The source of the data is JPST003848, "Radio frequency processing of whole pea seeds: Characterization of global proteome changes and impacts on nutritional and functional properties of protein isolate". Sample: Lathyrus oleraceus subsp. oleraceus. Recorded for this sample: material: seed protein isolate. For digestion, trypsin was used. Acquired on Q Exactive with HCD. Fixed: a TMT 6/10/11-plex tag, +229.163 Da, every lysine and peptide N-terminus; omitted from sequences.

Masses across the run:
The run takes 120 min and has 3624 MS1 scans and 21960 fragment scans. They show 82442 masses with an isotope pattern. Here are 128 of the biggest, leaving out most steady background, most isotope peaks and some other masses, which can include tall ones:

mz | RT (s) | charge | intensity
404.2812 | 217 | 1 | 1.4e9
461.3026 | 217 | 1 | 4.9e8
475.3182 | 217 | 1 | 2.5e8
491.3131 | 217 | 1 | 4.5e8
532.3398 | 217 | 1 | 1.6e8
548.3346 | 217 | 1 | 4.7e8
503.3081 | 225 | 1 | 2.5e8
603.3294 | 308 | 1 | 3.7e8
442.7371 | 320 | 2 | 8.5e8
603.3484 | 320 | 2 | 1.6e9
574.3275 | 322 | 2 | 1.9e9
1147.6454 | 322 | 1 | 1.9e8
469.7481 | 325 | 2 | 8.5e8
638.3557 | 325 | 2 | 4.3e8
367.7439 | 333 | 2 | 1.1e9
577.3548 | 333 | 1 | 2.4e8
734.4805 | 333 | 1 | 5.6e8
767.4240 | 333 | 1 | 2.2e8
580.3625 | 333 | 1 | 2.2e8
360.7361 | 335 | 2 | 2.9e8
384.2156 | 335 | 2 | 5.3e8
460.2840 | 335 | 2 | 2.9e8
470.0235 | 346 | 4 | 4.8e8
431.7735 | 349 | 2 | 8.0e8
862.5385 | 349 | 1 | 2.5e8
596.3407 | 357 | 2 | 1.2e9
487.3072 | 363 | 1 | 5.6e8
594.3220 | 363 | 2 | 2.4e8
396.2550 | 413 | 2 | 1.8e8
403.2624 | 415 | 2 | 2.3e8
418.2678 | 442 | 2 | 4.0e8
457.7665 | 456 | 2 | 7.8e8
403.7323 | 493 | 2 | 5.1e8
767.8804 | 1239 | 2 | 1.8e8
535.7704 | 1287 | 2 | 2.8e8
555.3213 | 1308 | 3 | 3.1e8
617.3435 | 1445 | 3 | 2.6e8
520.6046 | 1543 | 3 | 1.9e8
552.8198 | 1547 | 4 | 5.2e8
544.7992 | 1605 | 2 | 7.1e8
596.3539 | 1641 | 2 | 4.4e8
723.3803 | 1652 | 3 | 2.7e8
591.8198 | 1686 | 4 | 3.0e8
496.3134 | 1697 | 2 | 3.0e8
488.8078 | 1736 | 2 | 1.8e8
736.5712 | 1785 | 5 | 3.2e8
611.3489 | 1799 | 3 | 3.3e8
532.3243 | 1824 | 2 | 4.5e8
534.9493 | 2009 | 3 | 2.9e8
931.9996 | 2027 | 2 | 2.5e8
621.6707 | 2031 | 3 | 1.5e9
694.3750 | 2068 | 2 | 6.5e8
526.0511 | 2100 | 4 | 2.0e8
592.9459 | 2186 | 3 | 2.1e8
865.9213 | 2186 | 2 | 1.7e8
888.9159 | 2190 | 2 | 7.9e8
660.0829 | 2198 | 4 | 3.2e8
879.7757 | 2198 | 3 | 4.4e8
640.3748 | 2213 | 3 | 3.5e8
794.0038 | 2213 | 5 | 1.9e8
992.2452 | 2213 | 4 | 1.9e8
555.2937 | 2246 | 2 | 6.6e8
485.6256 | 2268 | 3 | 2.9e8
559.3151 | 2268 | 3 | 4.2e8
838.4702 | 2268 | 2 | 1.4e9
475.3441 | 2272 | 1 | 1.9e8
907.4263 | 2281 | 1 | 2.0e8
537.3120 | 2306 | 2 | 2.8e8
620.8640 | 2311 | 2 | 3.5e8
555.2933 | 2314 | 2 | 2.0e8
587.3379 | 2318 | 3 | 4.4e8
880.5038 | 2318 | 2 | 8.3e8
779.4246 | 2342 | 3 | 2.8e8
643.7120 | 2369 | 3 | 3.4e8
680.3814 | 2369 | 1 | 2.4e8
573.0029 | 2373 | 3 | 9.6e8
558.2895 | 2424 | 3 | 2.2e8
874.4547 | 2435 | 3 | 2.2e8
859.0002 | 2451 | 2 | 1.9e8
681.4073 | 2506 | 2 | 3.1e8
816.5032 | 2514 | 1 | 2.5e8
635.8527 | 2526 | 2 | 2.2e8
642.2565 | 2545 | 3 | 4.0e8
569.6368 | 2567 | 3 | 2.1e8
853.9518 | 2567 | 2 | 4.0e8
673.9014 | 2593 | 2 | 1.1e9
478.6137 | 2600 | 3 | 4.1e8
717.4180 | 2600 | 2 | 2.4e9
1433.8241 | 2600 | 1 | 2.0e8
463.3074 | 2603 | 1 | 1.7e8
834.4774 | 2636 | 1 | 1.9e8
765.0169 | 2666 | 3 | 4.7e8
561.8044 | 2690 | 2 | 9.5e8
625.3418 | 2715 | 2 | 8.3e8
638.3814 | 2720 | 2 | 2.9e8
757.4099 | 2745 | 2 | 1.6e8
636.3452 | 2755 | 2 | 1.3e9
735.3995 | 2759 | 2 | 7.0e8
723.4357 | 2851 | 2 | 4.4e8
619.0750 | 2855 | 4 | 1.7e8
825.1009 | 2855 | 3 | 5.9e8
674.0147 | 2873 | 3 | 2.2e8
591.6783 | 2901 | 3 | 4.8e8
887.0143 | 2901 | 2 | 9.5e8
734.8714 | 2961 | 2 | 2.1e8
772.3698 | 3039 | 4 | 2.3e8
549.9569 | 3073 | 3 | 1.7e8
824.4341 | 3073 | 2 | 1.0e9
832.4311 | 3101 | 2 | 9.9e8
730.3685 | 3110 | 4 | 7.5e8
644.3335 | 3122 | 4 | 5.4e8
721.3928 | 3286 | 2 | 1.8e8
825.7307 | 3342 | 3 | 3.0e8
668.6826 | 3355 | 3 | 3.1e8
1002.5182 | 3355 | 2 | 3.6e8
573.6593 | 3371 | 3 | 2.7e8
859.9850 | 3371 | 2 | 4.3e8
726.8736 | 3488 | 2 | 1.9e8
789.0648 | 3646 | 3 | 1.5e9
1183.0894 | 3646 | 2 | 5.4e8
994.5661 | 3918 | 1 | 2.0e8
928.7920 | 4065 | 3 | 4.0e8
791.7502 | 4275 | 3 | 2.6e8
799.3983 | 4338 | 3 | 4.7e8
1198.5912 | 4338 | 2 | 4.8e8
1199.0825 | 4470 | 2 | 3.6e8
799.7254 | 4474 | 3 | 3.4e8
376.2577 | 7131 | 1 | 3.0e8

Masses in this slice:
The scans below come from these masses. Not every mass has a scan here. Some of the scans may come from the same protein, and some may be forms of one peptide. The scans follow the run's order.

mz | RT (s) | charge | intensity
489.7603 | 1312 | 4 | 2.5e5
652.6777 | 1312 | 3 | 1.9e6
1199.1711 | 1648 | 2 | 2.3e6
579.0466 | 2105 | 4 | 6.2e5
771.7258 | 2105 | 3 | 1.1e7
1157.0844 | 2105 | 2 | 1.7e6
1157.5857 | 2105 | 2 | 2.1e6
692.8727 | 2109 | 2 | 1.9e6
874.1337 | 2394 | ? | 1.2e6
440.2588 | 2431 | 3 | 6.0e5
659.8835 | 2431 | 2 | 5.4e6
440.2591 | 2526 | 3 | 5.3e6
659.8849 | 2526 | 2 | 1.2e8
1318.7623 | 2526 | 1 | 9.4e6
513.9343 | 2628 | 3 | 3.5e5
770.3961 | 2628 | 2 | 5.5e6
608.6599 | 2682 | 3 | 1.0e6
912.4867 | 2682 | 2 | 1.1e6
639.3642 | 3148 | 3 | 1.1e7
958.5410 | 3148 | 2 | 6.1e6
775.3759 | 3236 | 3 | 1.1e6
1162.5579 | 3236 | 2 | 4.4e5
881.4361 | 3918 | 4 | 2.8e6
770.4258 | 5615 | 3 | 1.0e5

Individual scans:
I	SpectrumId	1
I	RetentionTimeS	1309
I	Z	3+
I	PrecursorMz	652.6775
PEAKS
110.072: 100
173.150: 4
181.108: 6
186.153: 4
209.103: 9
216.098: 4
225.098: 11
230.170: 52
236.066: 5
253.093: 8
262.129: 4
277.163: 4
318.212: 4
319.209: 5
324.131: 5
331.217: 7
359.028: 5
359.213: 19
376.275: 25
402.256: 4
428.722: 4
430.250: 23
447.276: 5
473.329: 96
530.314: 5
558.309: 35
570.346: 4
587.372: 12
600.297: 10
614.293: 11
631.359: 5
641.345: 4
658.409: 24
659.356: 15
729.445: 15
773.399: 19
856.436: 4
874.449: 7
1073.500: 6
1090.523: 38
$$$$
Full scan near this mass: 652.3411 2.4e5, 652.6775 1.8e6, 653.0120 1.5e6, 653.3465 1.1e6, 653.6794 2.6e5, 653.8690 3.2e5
Assignments: y1 +K (376.28), y2 +P (473.33), y3 +N (587.37), y4 +A (658.41), y5 +A (729.45), b1 +E (359.21), b2 +A (430.25), b3 +Q (558.31), b4 +T (659.36), b5 +N (773.40), b6 +T (874.45), b8 +TD (1090.52), b9(2+) +H (614.29), y3-NH3 (570.35), b4-H2O (641.35), b6-H2O (856.44), b8-NH3 (1073.50), a1 (331.22), a2 (402.26), a3 (530.31), a4 (631.36), internal HA-CO (181.11), internal HA (209.10), internal TN (216.10), internal DH-CO (225.10), internal DH (253.09), internal DHA (324.13), immonium H (110.07), whole tag (230.17)
Sequence: EAQTNTTDHAANPK, probability 99%

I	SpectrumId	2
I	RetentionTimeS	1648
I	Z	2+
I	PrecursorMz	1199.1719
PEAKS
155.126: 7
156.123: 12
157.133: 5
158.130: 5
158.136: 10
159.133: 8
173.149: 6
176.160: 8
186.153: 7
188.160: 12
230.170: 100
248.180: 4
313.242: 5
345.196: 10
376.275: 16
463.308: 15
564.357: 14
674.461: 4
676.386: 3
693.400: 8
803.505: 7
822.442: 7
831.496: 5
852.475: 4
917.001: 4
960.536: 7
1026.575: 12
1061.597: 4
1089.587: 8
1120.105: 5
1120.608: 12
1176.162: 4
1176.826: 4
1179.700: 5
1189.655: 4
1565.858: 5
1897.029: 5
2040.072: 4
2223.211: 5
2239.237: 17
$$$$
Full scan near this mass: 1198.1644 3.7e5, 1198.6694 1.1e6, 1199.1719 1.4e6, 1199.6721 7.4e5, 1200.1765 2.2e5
Assignments: y1 +K (376.28), y3 +MW (693.40), y4 +E (822.44), y5 +K (1179.70), y8 +EEQ (1565.86), b3 +KDE (831.50), b4 +E (960.54), b5 +E (1089.59), b8(2+) +QKE (852.48), a2 (674.46), a3 (803.51), a5 (1061.60), p-H2O(2+) (1189.66), whole tag (230.17)
Sequence: KDEEEQKEMWK isolated at M+1, probability 80%; or DKEEEQKEMWK isolated at M+1, probability 15%

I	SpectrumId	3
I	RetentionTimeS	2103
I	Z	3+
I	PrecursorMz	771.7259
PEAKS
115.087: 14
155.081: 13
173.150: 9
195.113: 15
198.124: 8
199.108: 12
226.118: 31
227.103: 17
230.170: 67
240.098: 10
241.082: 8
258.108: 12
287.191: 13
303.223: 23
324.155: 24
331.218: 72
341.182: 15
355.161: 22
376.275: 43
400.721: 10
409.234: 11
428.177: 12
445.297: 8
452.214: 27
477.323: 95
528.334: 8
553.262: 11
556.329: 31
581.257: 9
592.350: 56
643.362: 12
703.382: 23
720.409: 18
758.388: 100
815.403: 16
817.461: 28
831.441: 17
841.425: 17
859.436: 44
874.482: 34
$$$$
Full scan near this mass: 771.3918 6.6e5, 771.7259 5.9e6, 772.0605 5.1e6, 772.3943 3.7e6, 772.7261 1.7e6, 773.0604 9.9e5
Assignments: y1 +K (376.28), y2 +T (477.32), y3 +D (592.35), y4 +Q (720.41), y5 +P (817.46), y5(2+) (409.23), y6 +G (874.48), b1 +T (331.22), b3 +PQ (556.33), b4 +S (643.36), b5 +D (758.39), b6 +T (859.44), y4-NH3 (703.38), y5-NH3(2+) (400.72), b6-H2O (841.43), a1 (303.22), a3 (528.33), a6 (831.44), internal GP (155.08), internal PP (195.11), internal PQ-CO (198.12), internal TP (199.11), internal PQ (226.12), internal PE (227.10), internal EQ-H2O (240.10), internal EQ (258.11), internal PPE (324.16), internal PEQ (355.16), internal PQSD (428.18), internal PPEQ (452.21), internal PPEQE (581.26), whole tag (230.17)
Sequence: TPQSDTPPEQEGPQDTK, probability 99%

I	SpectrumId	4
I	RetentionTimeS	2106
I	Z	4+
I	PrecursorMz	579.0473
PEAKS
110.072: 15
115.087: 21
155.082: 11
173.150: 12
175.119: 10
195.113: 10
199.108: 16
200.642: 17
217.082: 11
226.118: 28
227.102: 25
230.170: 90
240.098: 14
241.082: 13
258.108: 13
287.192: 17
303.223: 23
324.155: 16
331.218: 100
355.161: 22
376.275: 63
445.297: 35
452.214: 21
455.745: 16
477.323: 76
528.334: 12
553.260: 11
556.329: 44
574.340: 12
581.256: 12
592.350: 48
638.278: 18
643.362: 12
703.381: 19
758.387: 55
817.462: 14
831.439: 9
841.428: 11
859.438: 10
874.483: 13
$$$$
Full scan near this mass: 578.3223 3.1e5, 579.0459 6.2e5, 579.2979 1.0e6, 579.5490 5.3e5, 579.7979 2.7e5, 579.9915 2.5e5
Same neutral mass as scan 3, in a different charge state and at about the same time. Shared peaks include scan 3's b4, b5, b6, y1, y2, y3, y5 and y6.
Assignments: y1 +K (376.28), y2 +T (477.32), y3 +D (592.35), y5 +PQ (817.46), y6 +G (874.48), b1 +T (331.22), b3 +PQ (556.33), b4 +S (643.36), b5 +D (758.39), b6 +T (859.44), y3-H2O (574.34), y4-NH3 (703.38), b6-H2O (841.43), a1 (303.22), a3 (528.33), a6 (831.44), internal GP (155.08), internal PP (195.11), internal TP (199.11), internal DT (217.08), internal PQ (226.12), internal PE (227.10), internal EQ-H2O (240.10), internal EQ (258.11), internal PPE (324.16), internal PEQ (355.16), internal PPEQ (452.21), internal PPEQE (581.26), internal PPEQEG (638.28), whole tag (230.17)
Sequence: TPQSDTPPEQEGPQDTK, probability 99%

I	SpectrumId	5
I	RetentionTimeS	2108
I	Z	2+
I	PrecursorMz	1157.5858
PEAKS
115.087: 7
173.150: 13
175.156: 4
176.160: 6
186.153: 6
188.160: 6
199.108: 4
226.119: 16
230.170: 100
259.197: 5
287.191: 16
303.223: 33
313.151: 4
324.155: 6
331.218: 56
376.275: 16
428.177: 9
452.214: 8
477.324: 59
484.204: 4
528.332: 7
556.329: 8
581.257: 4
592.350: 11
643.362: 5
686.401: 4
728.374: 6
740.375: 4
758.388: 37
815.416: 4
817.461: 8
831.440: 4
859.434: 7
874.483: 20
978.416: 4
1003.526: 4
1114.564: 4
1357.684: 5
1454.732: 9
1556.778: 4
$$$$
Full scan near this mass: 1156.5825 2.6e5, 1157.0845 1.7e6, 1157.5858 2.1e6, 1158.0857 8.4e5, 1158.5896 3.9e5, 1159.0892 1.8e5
Assignments: y1 +K (376.28), y2 +T (477.32), y3 +D (592.35), y5 +PQ (817.46), y6 +G (874.48), y7 +E (1003.53), y10 +PEQ (1357.68), y11 +P (1454.73), b1 +T (331.22), b3 +PQ (556.33), b4 +S (643.36), b5 +D (758.39), b6 +T (859.43), y8-NH3 (1114.56), b5-H2O (740.38), a1 (303.22), a3 (528.33), a6 (831.44), internal TP (199.11), internal PQ (226.12), internal PQS (313.15), internal PPE (324.16), internal PQSD (428.18), internal PPEQ (452.21), internal PEQE (484.20), internal PPEQE (581.26), whole tag (230.17)
Sequence: TPQSDTPPEQEGPQDTK isolated at M+1, probability 99%

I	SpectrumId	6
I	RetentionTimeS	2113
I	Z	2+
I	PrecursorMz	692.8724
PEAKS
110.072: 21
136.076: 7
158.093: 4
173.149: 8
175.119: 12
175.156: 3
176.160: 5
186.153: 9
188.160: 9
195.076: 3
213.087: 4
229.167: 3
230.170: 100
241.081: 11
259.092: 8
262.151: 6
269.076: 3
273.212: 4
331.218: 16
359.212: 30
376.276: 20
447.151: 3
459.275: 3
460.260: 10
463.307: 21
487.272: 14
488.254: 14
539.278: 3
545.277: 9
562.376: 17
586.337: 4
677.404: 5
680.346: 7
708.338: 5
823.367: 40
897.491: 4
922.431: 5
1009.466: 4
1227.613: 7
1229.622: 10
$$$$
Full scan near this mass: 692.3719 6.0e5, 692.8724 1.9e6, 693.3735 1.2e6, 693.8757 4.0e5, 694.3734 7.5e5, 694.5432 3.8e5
Assignments: y1 +K (376.28), y2 +S (463.31), y3 +V (562.38), y4 +D (677.40), y6 +GY (897.49), b1 +E (359.21), b2 +E (488.25), b3 +G (545.28), b4 +Y (708.34), b5 +D (823.37), b6 +V (922.43), b7 +S (1009.47), a1 (331.22), a2 (460.26), a4 (680.35), immonium Y (136.08), whole tag (230.17)
Sequence: EEGYDVSK, probability 99%

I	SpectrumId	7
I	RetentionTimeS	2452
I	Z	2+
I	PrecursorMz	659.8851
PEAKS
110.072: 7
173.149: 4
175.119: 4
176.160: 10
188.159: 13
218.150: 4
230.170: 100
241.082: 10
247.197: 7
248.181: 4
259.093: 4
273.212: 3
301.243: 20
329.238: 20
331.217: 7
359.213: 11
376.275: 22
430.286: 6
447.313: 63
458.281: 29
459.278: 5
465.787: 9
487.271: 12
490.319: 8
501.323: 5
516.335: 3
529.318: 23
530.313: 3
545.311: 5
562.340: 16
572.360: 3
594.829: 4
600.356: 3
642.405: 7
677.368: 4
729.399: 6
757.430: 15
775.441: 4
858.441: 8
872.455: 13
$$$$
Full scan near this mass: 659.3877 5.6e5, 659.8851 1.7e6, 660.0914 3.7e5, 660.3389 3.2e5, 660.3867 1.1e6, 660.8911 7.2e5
Assignments: y1 +K (376.28), y2 +A (447.31), y3 +D (562.34), y4 +D (677.37), b1 +V (329.24), b2 +E (458.28), b3 +A (529.32), b4 +I (642.41), b5 +D (757.43), b6 +D (872.46), y3-NH3 (545.31), a1 (301.24), a2 (430.29), a3 (501.32), whole tag (230.17)
Sequence: VEAIDDAK, probability 99%

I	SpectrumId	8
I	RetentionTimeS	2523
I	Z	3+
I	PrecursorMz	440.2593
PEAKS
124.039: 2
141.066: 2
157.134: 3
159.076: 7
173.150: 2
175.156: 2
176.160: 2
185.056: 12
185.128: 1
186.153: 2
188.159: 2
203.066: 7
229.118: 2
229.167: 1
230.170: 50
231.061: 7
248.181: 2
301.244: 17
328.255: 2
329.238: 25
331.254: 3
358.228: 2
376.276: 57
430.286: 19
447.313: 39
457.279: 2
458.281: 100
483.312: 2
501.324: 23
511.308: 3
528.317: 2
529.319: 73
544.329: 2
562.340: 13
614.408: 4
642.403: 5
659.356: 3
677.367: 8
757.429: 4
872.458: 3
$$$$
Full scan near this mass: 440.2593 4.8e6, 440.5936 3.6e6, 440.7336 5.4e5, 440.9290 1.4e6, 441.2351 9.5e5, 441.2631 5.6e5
Same neutral mass as scan 7, in a different charge state. The peaks in common include scan 7's b3, b4, b5, b6, y1, y2, y3 and y4.
Assignments: y1 +K (376.28), y2 +A (447.31), y3 +D (562.34), y4 +D (677.37), b1 +V (329.24), b2 +E (458.28), b3 +A (529.32), b4 +I (642.40), b5 +D (757.43), b6 +D (872.46), y3-H2O (544.33), y4-H2O (659.36), b3-H2O (511.31), a1 (301.24), a2 (430.29), a3 (501.32), a4 (614.41), internal AI-CO (157.13), internal AI (185.13), internal DD-CO (203.07), internal ID (229.12), internal DD (231.06), whole tag (230.17)
Sequence: VEAIDDAK, probability 99%

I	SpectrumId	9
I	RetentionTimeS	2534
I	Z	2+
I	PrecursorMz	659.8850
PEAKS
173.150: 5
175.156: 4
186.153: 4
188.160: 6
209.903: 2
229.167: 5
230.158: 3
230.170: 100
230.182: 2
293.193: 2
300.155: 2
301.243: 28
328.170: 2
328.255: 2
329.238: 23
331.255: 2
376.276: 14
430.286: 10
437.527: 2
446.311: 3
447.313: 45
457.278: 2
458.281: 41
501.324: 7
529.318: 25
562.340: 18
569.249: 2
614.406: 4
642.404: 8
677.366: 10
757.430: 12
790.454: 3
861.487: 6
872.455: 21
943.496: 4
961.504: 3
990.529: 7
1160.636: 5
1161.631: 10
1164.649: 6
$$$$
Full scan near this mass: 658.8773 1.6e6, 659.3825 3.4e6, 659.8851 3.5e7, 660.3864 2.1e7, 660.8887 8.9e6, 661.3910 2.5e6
The same precursor as scan 7. Recurring here: that scan's b3, b4, b5, b6, y1, y2, y3 and y4.
Assignments: y1 +K (376.28), y2 +A (447.31), y3 +D (562.34), y4 +D (677.37), y5 +I (790.45), y6 +A (861.49), y7 +E (990.53), b1 +V (329.24), b2 +E (458.28), b3 +A (529.32), b4 +I (642.40), b5 +D (757.43), b6 +D (872.46), b7 +A (943.50), a1 (301.24), a2 (430.29), a3 (501.32), a4 (614.41), internal AID (300.16), whole tag (230.17)
Sequence: VEAIDDAK, probability 99%

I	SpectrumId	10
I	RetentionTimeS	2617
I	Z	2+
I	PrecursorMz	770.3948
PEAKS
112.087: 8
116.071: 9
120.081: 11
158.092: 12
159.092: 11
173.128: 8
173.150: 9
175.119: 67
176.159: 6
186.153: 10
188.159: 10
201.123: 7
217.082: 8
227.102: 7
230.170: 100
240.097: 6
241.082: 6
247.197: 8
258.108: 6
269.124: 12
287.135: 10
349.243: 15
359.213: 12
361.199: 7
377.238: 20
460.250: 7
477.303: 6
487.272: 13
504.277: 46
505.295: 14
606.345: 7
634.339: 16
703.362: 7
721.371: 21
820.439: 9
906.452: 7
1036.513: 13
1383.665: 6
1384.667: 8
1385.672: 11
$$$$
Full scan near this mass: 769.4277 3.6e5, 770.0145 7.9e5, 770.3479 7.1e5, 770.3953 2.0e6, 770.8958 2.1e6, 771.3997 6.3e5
Assignments: y1 +R (175.12), y4 +TVE (504.28), y8 (906.45), b1 +F (377.24), b2 +Q (505.30), b3 +E (634.34), b4 +S (721.37), b5 +V (820.44), b7 +TD (1036.51), y1-NH3 (158.09), y2-NH3 (287.14), b4-H2O (703.36), a1 (349.24), a2 (477.30), a3 (606.35), internal VT-CO (173.13), internal VT (201.12), internal ES (217.08), internal QE-H2O (240.10), internal QE (258.11), immonium R-NH3 (112.09), immonium F (120.08), whole tag (230.17)
Sequence: FQESVTDTVER, probability 99%

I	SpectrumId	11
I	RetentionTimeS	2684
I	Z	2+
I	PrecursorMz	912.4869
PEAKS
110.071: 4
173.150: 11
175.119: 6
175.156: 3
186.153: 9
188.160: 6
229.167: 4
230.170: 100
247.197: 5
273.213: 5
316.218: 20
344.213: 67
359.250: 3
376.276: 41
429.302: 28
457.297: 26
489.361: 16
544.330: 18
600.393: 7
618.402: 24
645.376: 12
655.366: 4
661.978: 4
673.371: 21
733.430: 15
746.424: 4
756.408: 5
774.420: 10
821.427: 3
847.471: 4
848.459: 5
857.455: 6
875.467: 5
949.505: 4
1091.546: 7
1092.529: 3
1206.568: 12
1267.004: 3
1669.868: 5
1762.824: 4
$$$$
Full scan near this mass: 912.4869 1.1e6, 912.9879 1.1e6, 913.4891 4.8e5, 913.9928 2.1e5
Assignments: y1 +K (376.28), y2 +L (489.36), y3 +E (618.40), y4 +D (733.43), y5 +D (848.46), y6 +T (949.51), b1 +N (344.21), b2 +L (457.30), b3 +S (544.33), b4 +E (673.37), b5 +T (774.42), b6 +T (875.47), b8 +TD (1091.55), b9 +D (1206.57), y1-NH3 (359.25), y3-H2O (600.39), b4-H2O (655.37), b5-H2O (756.41), b6-H2O (857.46), a1 (316.22), a2 (429.30), a4 (645.38), a5 (746.42), a6 (847.47), whole tag (230.17)
Sequence: NLSETTTDDELK, probability 99%

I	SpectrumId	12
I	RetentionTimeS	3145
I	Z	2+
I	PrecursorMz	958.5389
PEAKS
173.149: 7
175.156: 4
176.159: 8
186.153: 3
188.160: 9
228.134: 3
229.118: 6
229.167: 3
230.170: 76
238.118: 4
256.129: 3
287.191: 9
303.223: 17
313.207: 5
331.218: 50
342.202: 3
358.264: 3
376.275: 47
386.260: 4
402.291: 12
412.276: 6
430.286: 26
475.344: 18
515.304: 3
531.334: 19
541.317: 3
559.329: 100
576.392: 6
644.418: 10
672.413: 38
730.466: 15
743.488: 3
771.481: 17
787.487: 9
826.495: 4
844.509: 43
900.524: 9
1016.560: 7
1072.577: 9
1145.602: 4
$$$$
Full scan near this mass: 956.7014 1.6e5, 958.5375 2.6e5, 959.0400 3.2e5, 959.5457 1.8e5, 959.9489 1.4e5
Assignments: y1 +K (376.28), y2 +V (475.34), y3 +T (576.39), y5 +PG (730.47), y6 +G (787.49), y7 +G (844.51), y9 +GN(deam) (1016.56), y10 +E (1145.60), b1 +T (331.22), b2 +V (430.29), b3 +E (559.33), b4 +I (672.41), b5 +V (771.48), b6 +E (900.52), b8 +GN(deam) (1072.58), y1-H2O (358.26), y7-H2O (826.50), b2-H2O (412.28), b3-H2O (541.32), a1 (303.22), a2 (402.29), a3 (531.33), a4 (644.42), a5 (743.49), internal VE (229.12), internal PGT-H2O (238.12), internal PGT (256.13), internal VEI (342.20), whole tag (230.17)
Sequence: TVEIVEGN(deam)GGPGTVK, probability 99%

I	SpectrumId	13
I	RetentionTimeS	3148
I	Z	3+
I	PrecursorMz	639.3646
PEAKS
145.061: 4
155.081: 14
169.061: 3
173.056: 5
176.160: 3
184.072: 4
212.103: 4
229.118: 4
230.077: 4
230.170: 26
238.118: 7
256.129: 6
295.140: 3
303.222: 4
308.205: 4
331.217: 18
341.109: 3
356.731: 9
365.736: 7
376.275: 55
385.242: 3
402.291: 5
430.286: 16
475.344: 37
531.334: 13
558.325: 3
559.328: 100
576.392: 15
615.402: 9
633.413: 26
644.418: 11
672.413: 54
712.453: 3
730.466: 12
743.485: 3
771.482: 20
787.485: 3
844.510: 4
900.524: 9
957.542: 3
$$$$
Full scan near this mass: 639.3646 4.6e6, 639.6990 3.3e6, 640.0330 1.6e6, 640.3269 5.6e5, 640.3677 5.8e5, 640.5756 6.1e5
The same neutral mass as scan 12, in a different charge state and at about the same time. Shared peaks include that scan's b5, b6, y1, y2, y3, y5, y6 and y7.
Assignments: y1 +K (376.28), y2 +V (475.34), y3 +T (576.39), y4 +G (633.41), y5 +P (730.47), y5(2+) (365.74), y6 +G (787.49), y7 +G (844.51), b1 +T (331.22), b2 +V (430.29), b3 +E (559.33), b4 +I (672.41), b5 +V (771.48), b6 +E (900.52), b7 +G (957.54), y4-H2O (615.40), y4-H2O(2+) (308.21), y5-H2O (712.45), y5-H2O(2+) (356.73), y6-H2O(2+) (385.24), a1 (303.22), a2 (402.29), a3 (531.33), a4 (644.42), a5 (743.49), internal GN(deam)-CO (145.06), internal GP (155.08), internal GN(deam) (173.06), internal GGP (212.10), internal VE (229.12), internal GN(deam)G (230.08), internal PGT-H2O (238.12), internal PGT (256.13), whole tag (230.17)
Sequence: TVEIVEGN(deam)GGPGTVK, probability 98%

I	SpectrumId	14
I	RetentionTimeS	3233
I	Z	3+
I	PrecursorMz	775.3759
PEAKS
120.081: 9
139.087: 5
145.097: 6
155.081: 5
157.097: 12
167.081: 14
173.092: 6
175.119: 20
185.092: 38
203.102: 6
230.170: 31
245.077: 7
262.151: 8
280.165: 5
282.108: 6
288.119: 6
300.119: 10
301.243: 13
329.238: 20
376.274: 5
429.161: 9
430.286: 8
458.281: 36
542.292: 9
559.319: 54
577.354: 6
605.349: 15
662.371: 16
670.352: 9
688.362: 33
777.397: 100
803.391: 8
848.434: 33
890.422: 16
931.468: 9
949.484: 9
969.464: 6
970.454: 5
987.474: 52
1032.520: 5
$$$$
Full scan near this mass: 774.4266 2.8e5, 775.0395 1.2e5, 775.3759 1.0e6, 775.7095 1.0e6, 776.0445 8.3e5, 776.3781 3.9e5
Assignments: y1 +R (175.12), y2 +S (262.15), y5 +PSI (559.32), y5(2+) (280.17), y6 +E (688.36), y7 +D (803.39), y8 +S (890.42), y9 +P (987.47), b1 +V (329.24), b2 +E (458.28), b3 +F (605.35), b4 +G (662.37), b5 +D (777.40), b6 +A (848.43), b7 +T (949.48), y5-NH3 (542.29), y6-H2O (670.35), y9-H2O (969.46), y9-NH3 (970.45), b7-H2O (931.47), b8-H2O (1032.52), a1 (301.24), a2 (430.29), a3 (577.35), internal AT-CO (145.10), internal AT-H2O (155.08), internal PS-CO (157.10), internal PS-H2O (167.08), internal AT (173.09), internal PS (185.09), internal TT (203.10), internal DE (245.08), internal DPS-H2O (282.11), internal DAT (288.12), internal DPS (300.12), internal PSDE (429.16), immonium F (120.08), whole tag (230.17)
Sequence: VEFGDATTTADPSDEPSISR, probability 99%

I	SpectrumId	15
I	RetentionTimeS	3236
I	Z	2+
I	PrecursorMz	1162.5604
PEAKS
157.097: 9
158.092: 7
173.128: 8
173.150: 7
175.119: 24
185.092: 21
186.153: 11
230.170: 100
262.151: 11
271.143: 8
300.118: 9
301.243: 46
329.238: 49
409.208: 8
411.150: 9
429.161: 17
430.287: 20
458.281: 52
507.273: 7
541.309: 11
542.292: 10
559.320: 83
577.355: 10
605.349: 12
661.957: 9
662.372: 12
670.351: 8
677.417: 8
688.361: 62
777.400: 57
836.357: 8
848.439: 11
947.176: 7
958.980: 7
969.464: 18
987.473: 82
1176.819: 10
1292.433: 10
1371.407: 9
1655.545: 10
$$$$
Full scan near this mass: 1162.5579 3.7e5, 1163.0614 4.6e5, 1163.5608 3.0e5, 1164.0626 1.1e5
The same neutral mass as scan 14, in a different charge state and at about the same time. The peaks in common include that scan's b4, b5, b6, y1, y2, y5, y6 and y9.
Assignments: y1 +R (175.12), y2 +S (262.15), y5 +PSI (559.32), y6 +E (688.36), y9 +PSD (987.47), b1 +V (329.24), b2 +E (458.28), b3 +F (605.35), b4 +G (662.37), b5 +D (777.40), b6 +A (848.44), y1-NH3 (158.09), y5-H2O (541.31), y5-NH3 (542.29), y6-H2O (670.35), y9-H2O (969.46), a1 (301.24), a2 (430.29), a3 (577.36), internal PS-CO (157.10), internal PS (185.09), internal DPS (300.12), internal PSDE (429.16), whole tag (230.17)
Sequence: VEFGDATTTADPSDEPSISR, probability 99%

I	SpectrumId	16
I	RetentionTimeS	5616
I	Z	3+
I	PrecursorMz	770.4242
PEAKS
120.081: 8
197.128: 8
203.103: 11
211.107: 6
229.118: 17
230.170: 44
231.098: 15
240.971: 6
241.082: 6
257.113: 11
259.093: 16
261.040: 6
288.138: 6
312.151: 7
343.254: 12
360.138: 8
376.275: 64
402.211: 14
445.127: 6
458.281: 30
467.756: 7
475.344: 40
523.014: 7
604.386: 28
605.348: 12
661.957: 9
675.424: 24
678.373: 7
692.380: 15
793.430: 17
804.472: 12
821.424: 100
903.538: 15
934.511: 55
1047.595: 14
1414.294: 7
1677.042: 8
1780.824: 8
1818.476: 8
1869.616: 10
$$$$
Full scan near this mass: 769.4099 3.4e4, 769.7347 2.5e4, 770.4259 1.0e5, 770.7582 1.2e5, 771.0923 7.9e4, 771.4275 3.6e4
Assignments: y1 +K (376.28), y2 +V (475.34), y3 +E (604.39), y4 +A (675.42), y5 +E (804.47), y6 +V (903.54), b1 +L (343.25), b2 +D (458.28), b3 +F (605.35), b4 +S (692.38), b5 +E (821.42), b6 +I (934.51), b7 +L (1047.60), a5 (793.43), internal TE-CO (203.10), internal EV-H2O (211.11), internal EV (229.12), internal TE (231.10), internal EE-H2O (241.08), internal EE (259.09), internal TEE (360.14), immonium F (120.08), whole tag (230.17)
Sequence: LDFSEILTEEVEAEVK, probability 99%

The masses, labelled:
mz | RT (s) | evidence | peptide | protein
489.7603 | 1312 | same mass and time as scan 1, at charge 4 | EAQTNTTDHAANPK | argininosuccinate lyase (A0A9D5AG87)
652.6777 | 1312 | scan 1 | EAQTNTTDHAANPK | argininosuccinate lyase (A0A9D5AG87)
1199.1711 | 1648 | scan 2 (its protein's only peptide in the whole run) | KDEEEQKEMWK isolated at M+1 (uncertain) | J domain-containing protein (A0A9D4X1S6), if the peptide is right (rests on one peptide)
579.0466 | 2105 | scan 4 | TPQSDTPPEQEGPQDTK | Lipocalin/cytosolic fatty-acid binding domain-containing protein (A0A9D4X6I8)
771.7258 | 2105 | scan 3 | TPQSDTPPEQEGPQDTK | Lipocalin/cytosolic fatty-acid binding domain-containing protein (A0A9D4X6I8)
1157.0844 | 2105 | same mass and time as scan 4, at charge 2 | TPQSDTPPEQEGPQDTK | Lipocalin/cytosolic fatty-acid binding domain-containing protein (A0A9D4X6I8)
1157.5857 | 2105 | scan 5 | TPQSDTPPEQEGPQDTK isolated at M+1 | Lipocalin/cytosolic fatty-acid binding domain-containing protein (A0A9D4X6I8)
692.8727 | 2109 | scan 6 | EEGYDVSK | Lipocalin/cytosolic fatty-acid binding domain-containing protein (A0A9D4X6I8)
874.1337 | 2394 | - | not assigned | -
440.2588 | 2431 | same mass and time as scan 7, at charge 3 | VEAIDDAK | ABA-responsive protein ABR18 (Q06930)
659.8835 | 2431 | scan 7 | VEAIDDAK | ABA-responsive protein ABR18 (Q06930)
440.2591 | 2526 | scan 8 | VEAIDDAK | ABA-responsive protein ABR18 (Q06930)
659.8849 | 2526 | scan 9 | VEAIDDAK | ABA-responsive protein ABR18 (Q06930)
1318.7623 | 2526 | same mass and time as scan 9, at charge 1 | VEAIDDAK | ABA-responsive protein ABR18 (Q06930)
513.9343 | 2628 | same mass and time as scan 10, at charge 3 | FQESVTDTVER | argininosuccinate lyase (A0A9D5AG87)
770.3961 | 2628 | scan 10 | FQESVTDTVER | argininosuccinate lyase (A0A9D5AG87)
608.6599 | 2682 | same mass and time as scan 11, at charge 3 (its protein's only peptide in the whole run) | NLSETTTDDELK | Polyadenylate-binding protein (A0A9D4VN47) (rests on one peptide)
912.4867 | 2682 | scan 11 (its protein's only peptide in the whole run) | NLSETTTDDELK | Polyadenylate-binding protein (A0A9D4VN47) (rests on one peptide)
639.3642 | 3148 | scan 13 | TVEIVEGN(deam)GGPGTVK | a variant or close relative of ABA-responsive protein ABR18 (Q06930)
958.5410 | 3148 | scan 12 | TVEIVEGN(deam)GGPGTVK | a variant or close relative of ABA-responsive protein ABR18 (Q06930)
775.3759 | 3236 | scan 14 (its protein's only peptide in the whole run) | VEFGDATTTADPSDEPSISR | PFP-ALPHA (rests on one peptide)
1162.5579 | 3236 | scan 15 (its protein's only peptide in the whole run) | VEFGDATTTADPSDEPSISR | PFP-ALPHA (rests on one peptide)
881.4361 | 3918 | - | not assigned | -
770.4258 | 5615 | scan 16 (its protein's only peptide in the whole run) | LDFSEILTEEVEAEVK | Nucleolar protein 5-1 (A0A9D5B8V1) (rests on one peptide)

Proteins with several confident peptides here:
- Scans 1 and 10: 2 peptides of argininosuccinate lyase (KIW84_051596, A0A9D5AG87). These scans cover residues 61-74 and 83-93 of its 533 residues.
- Scans 3, 4, 5 and 6: 2 peptides of Lipocalin/cytosolic fatty-acid binding domain-containing protein (KIW84_040233, A0A9D4X6I8). These scans cover residues 146-153 and 157-173 of its 184 residues.
- Scans 7, 8, 9, 12 and 13: 2 peptides of ABA-responsive protein ABR18 (Q06930) or of its close relatives.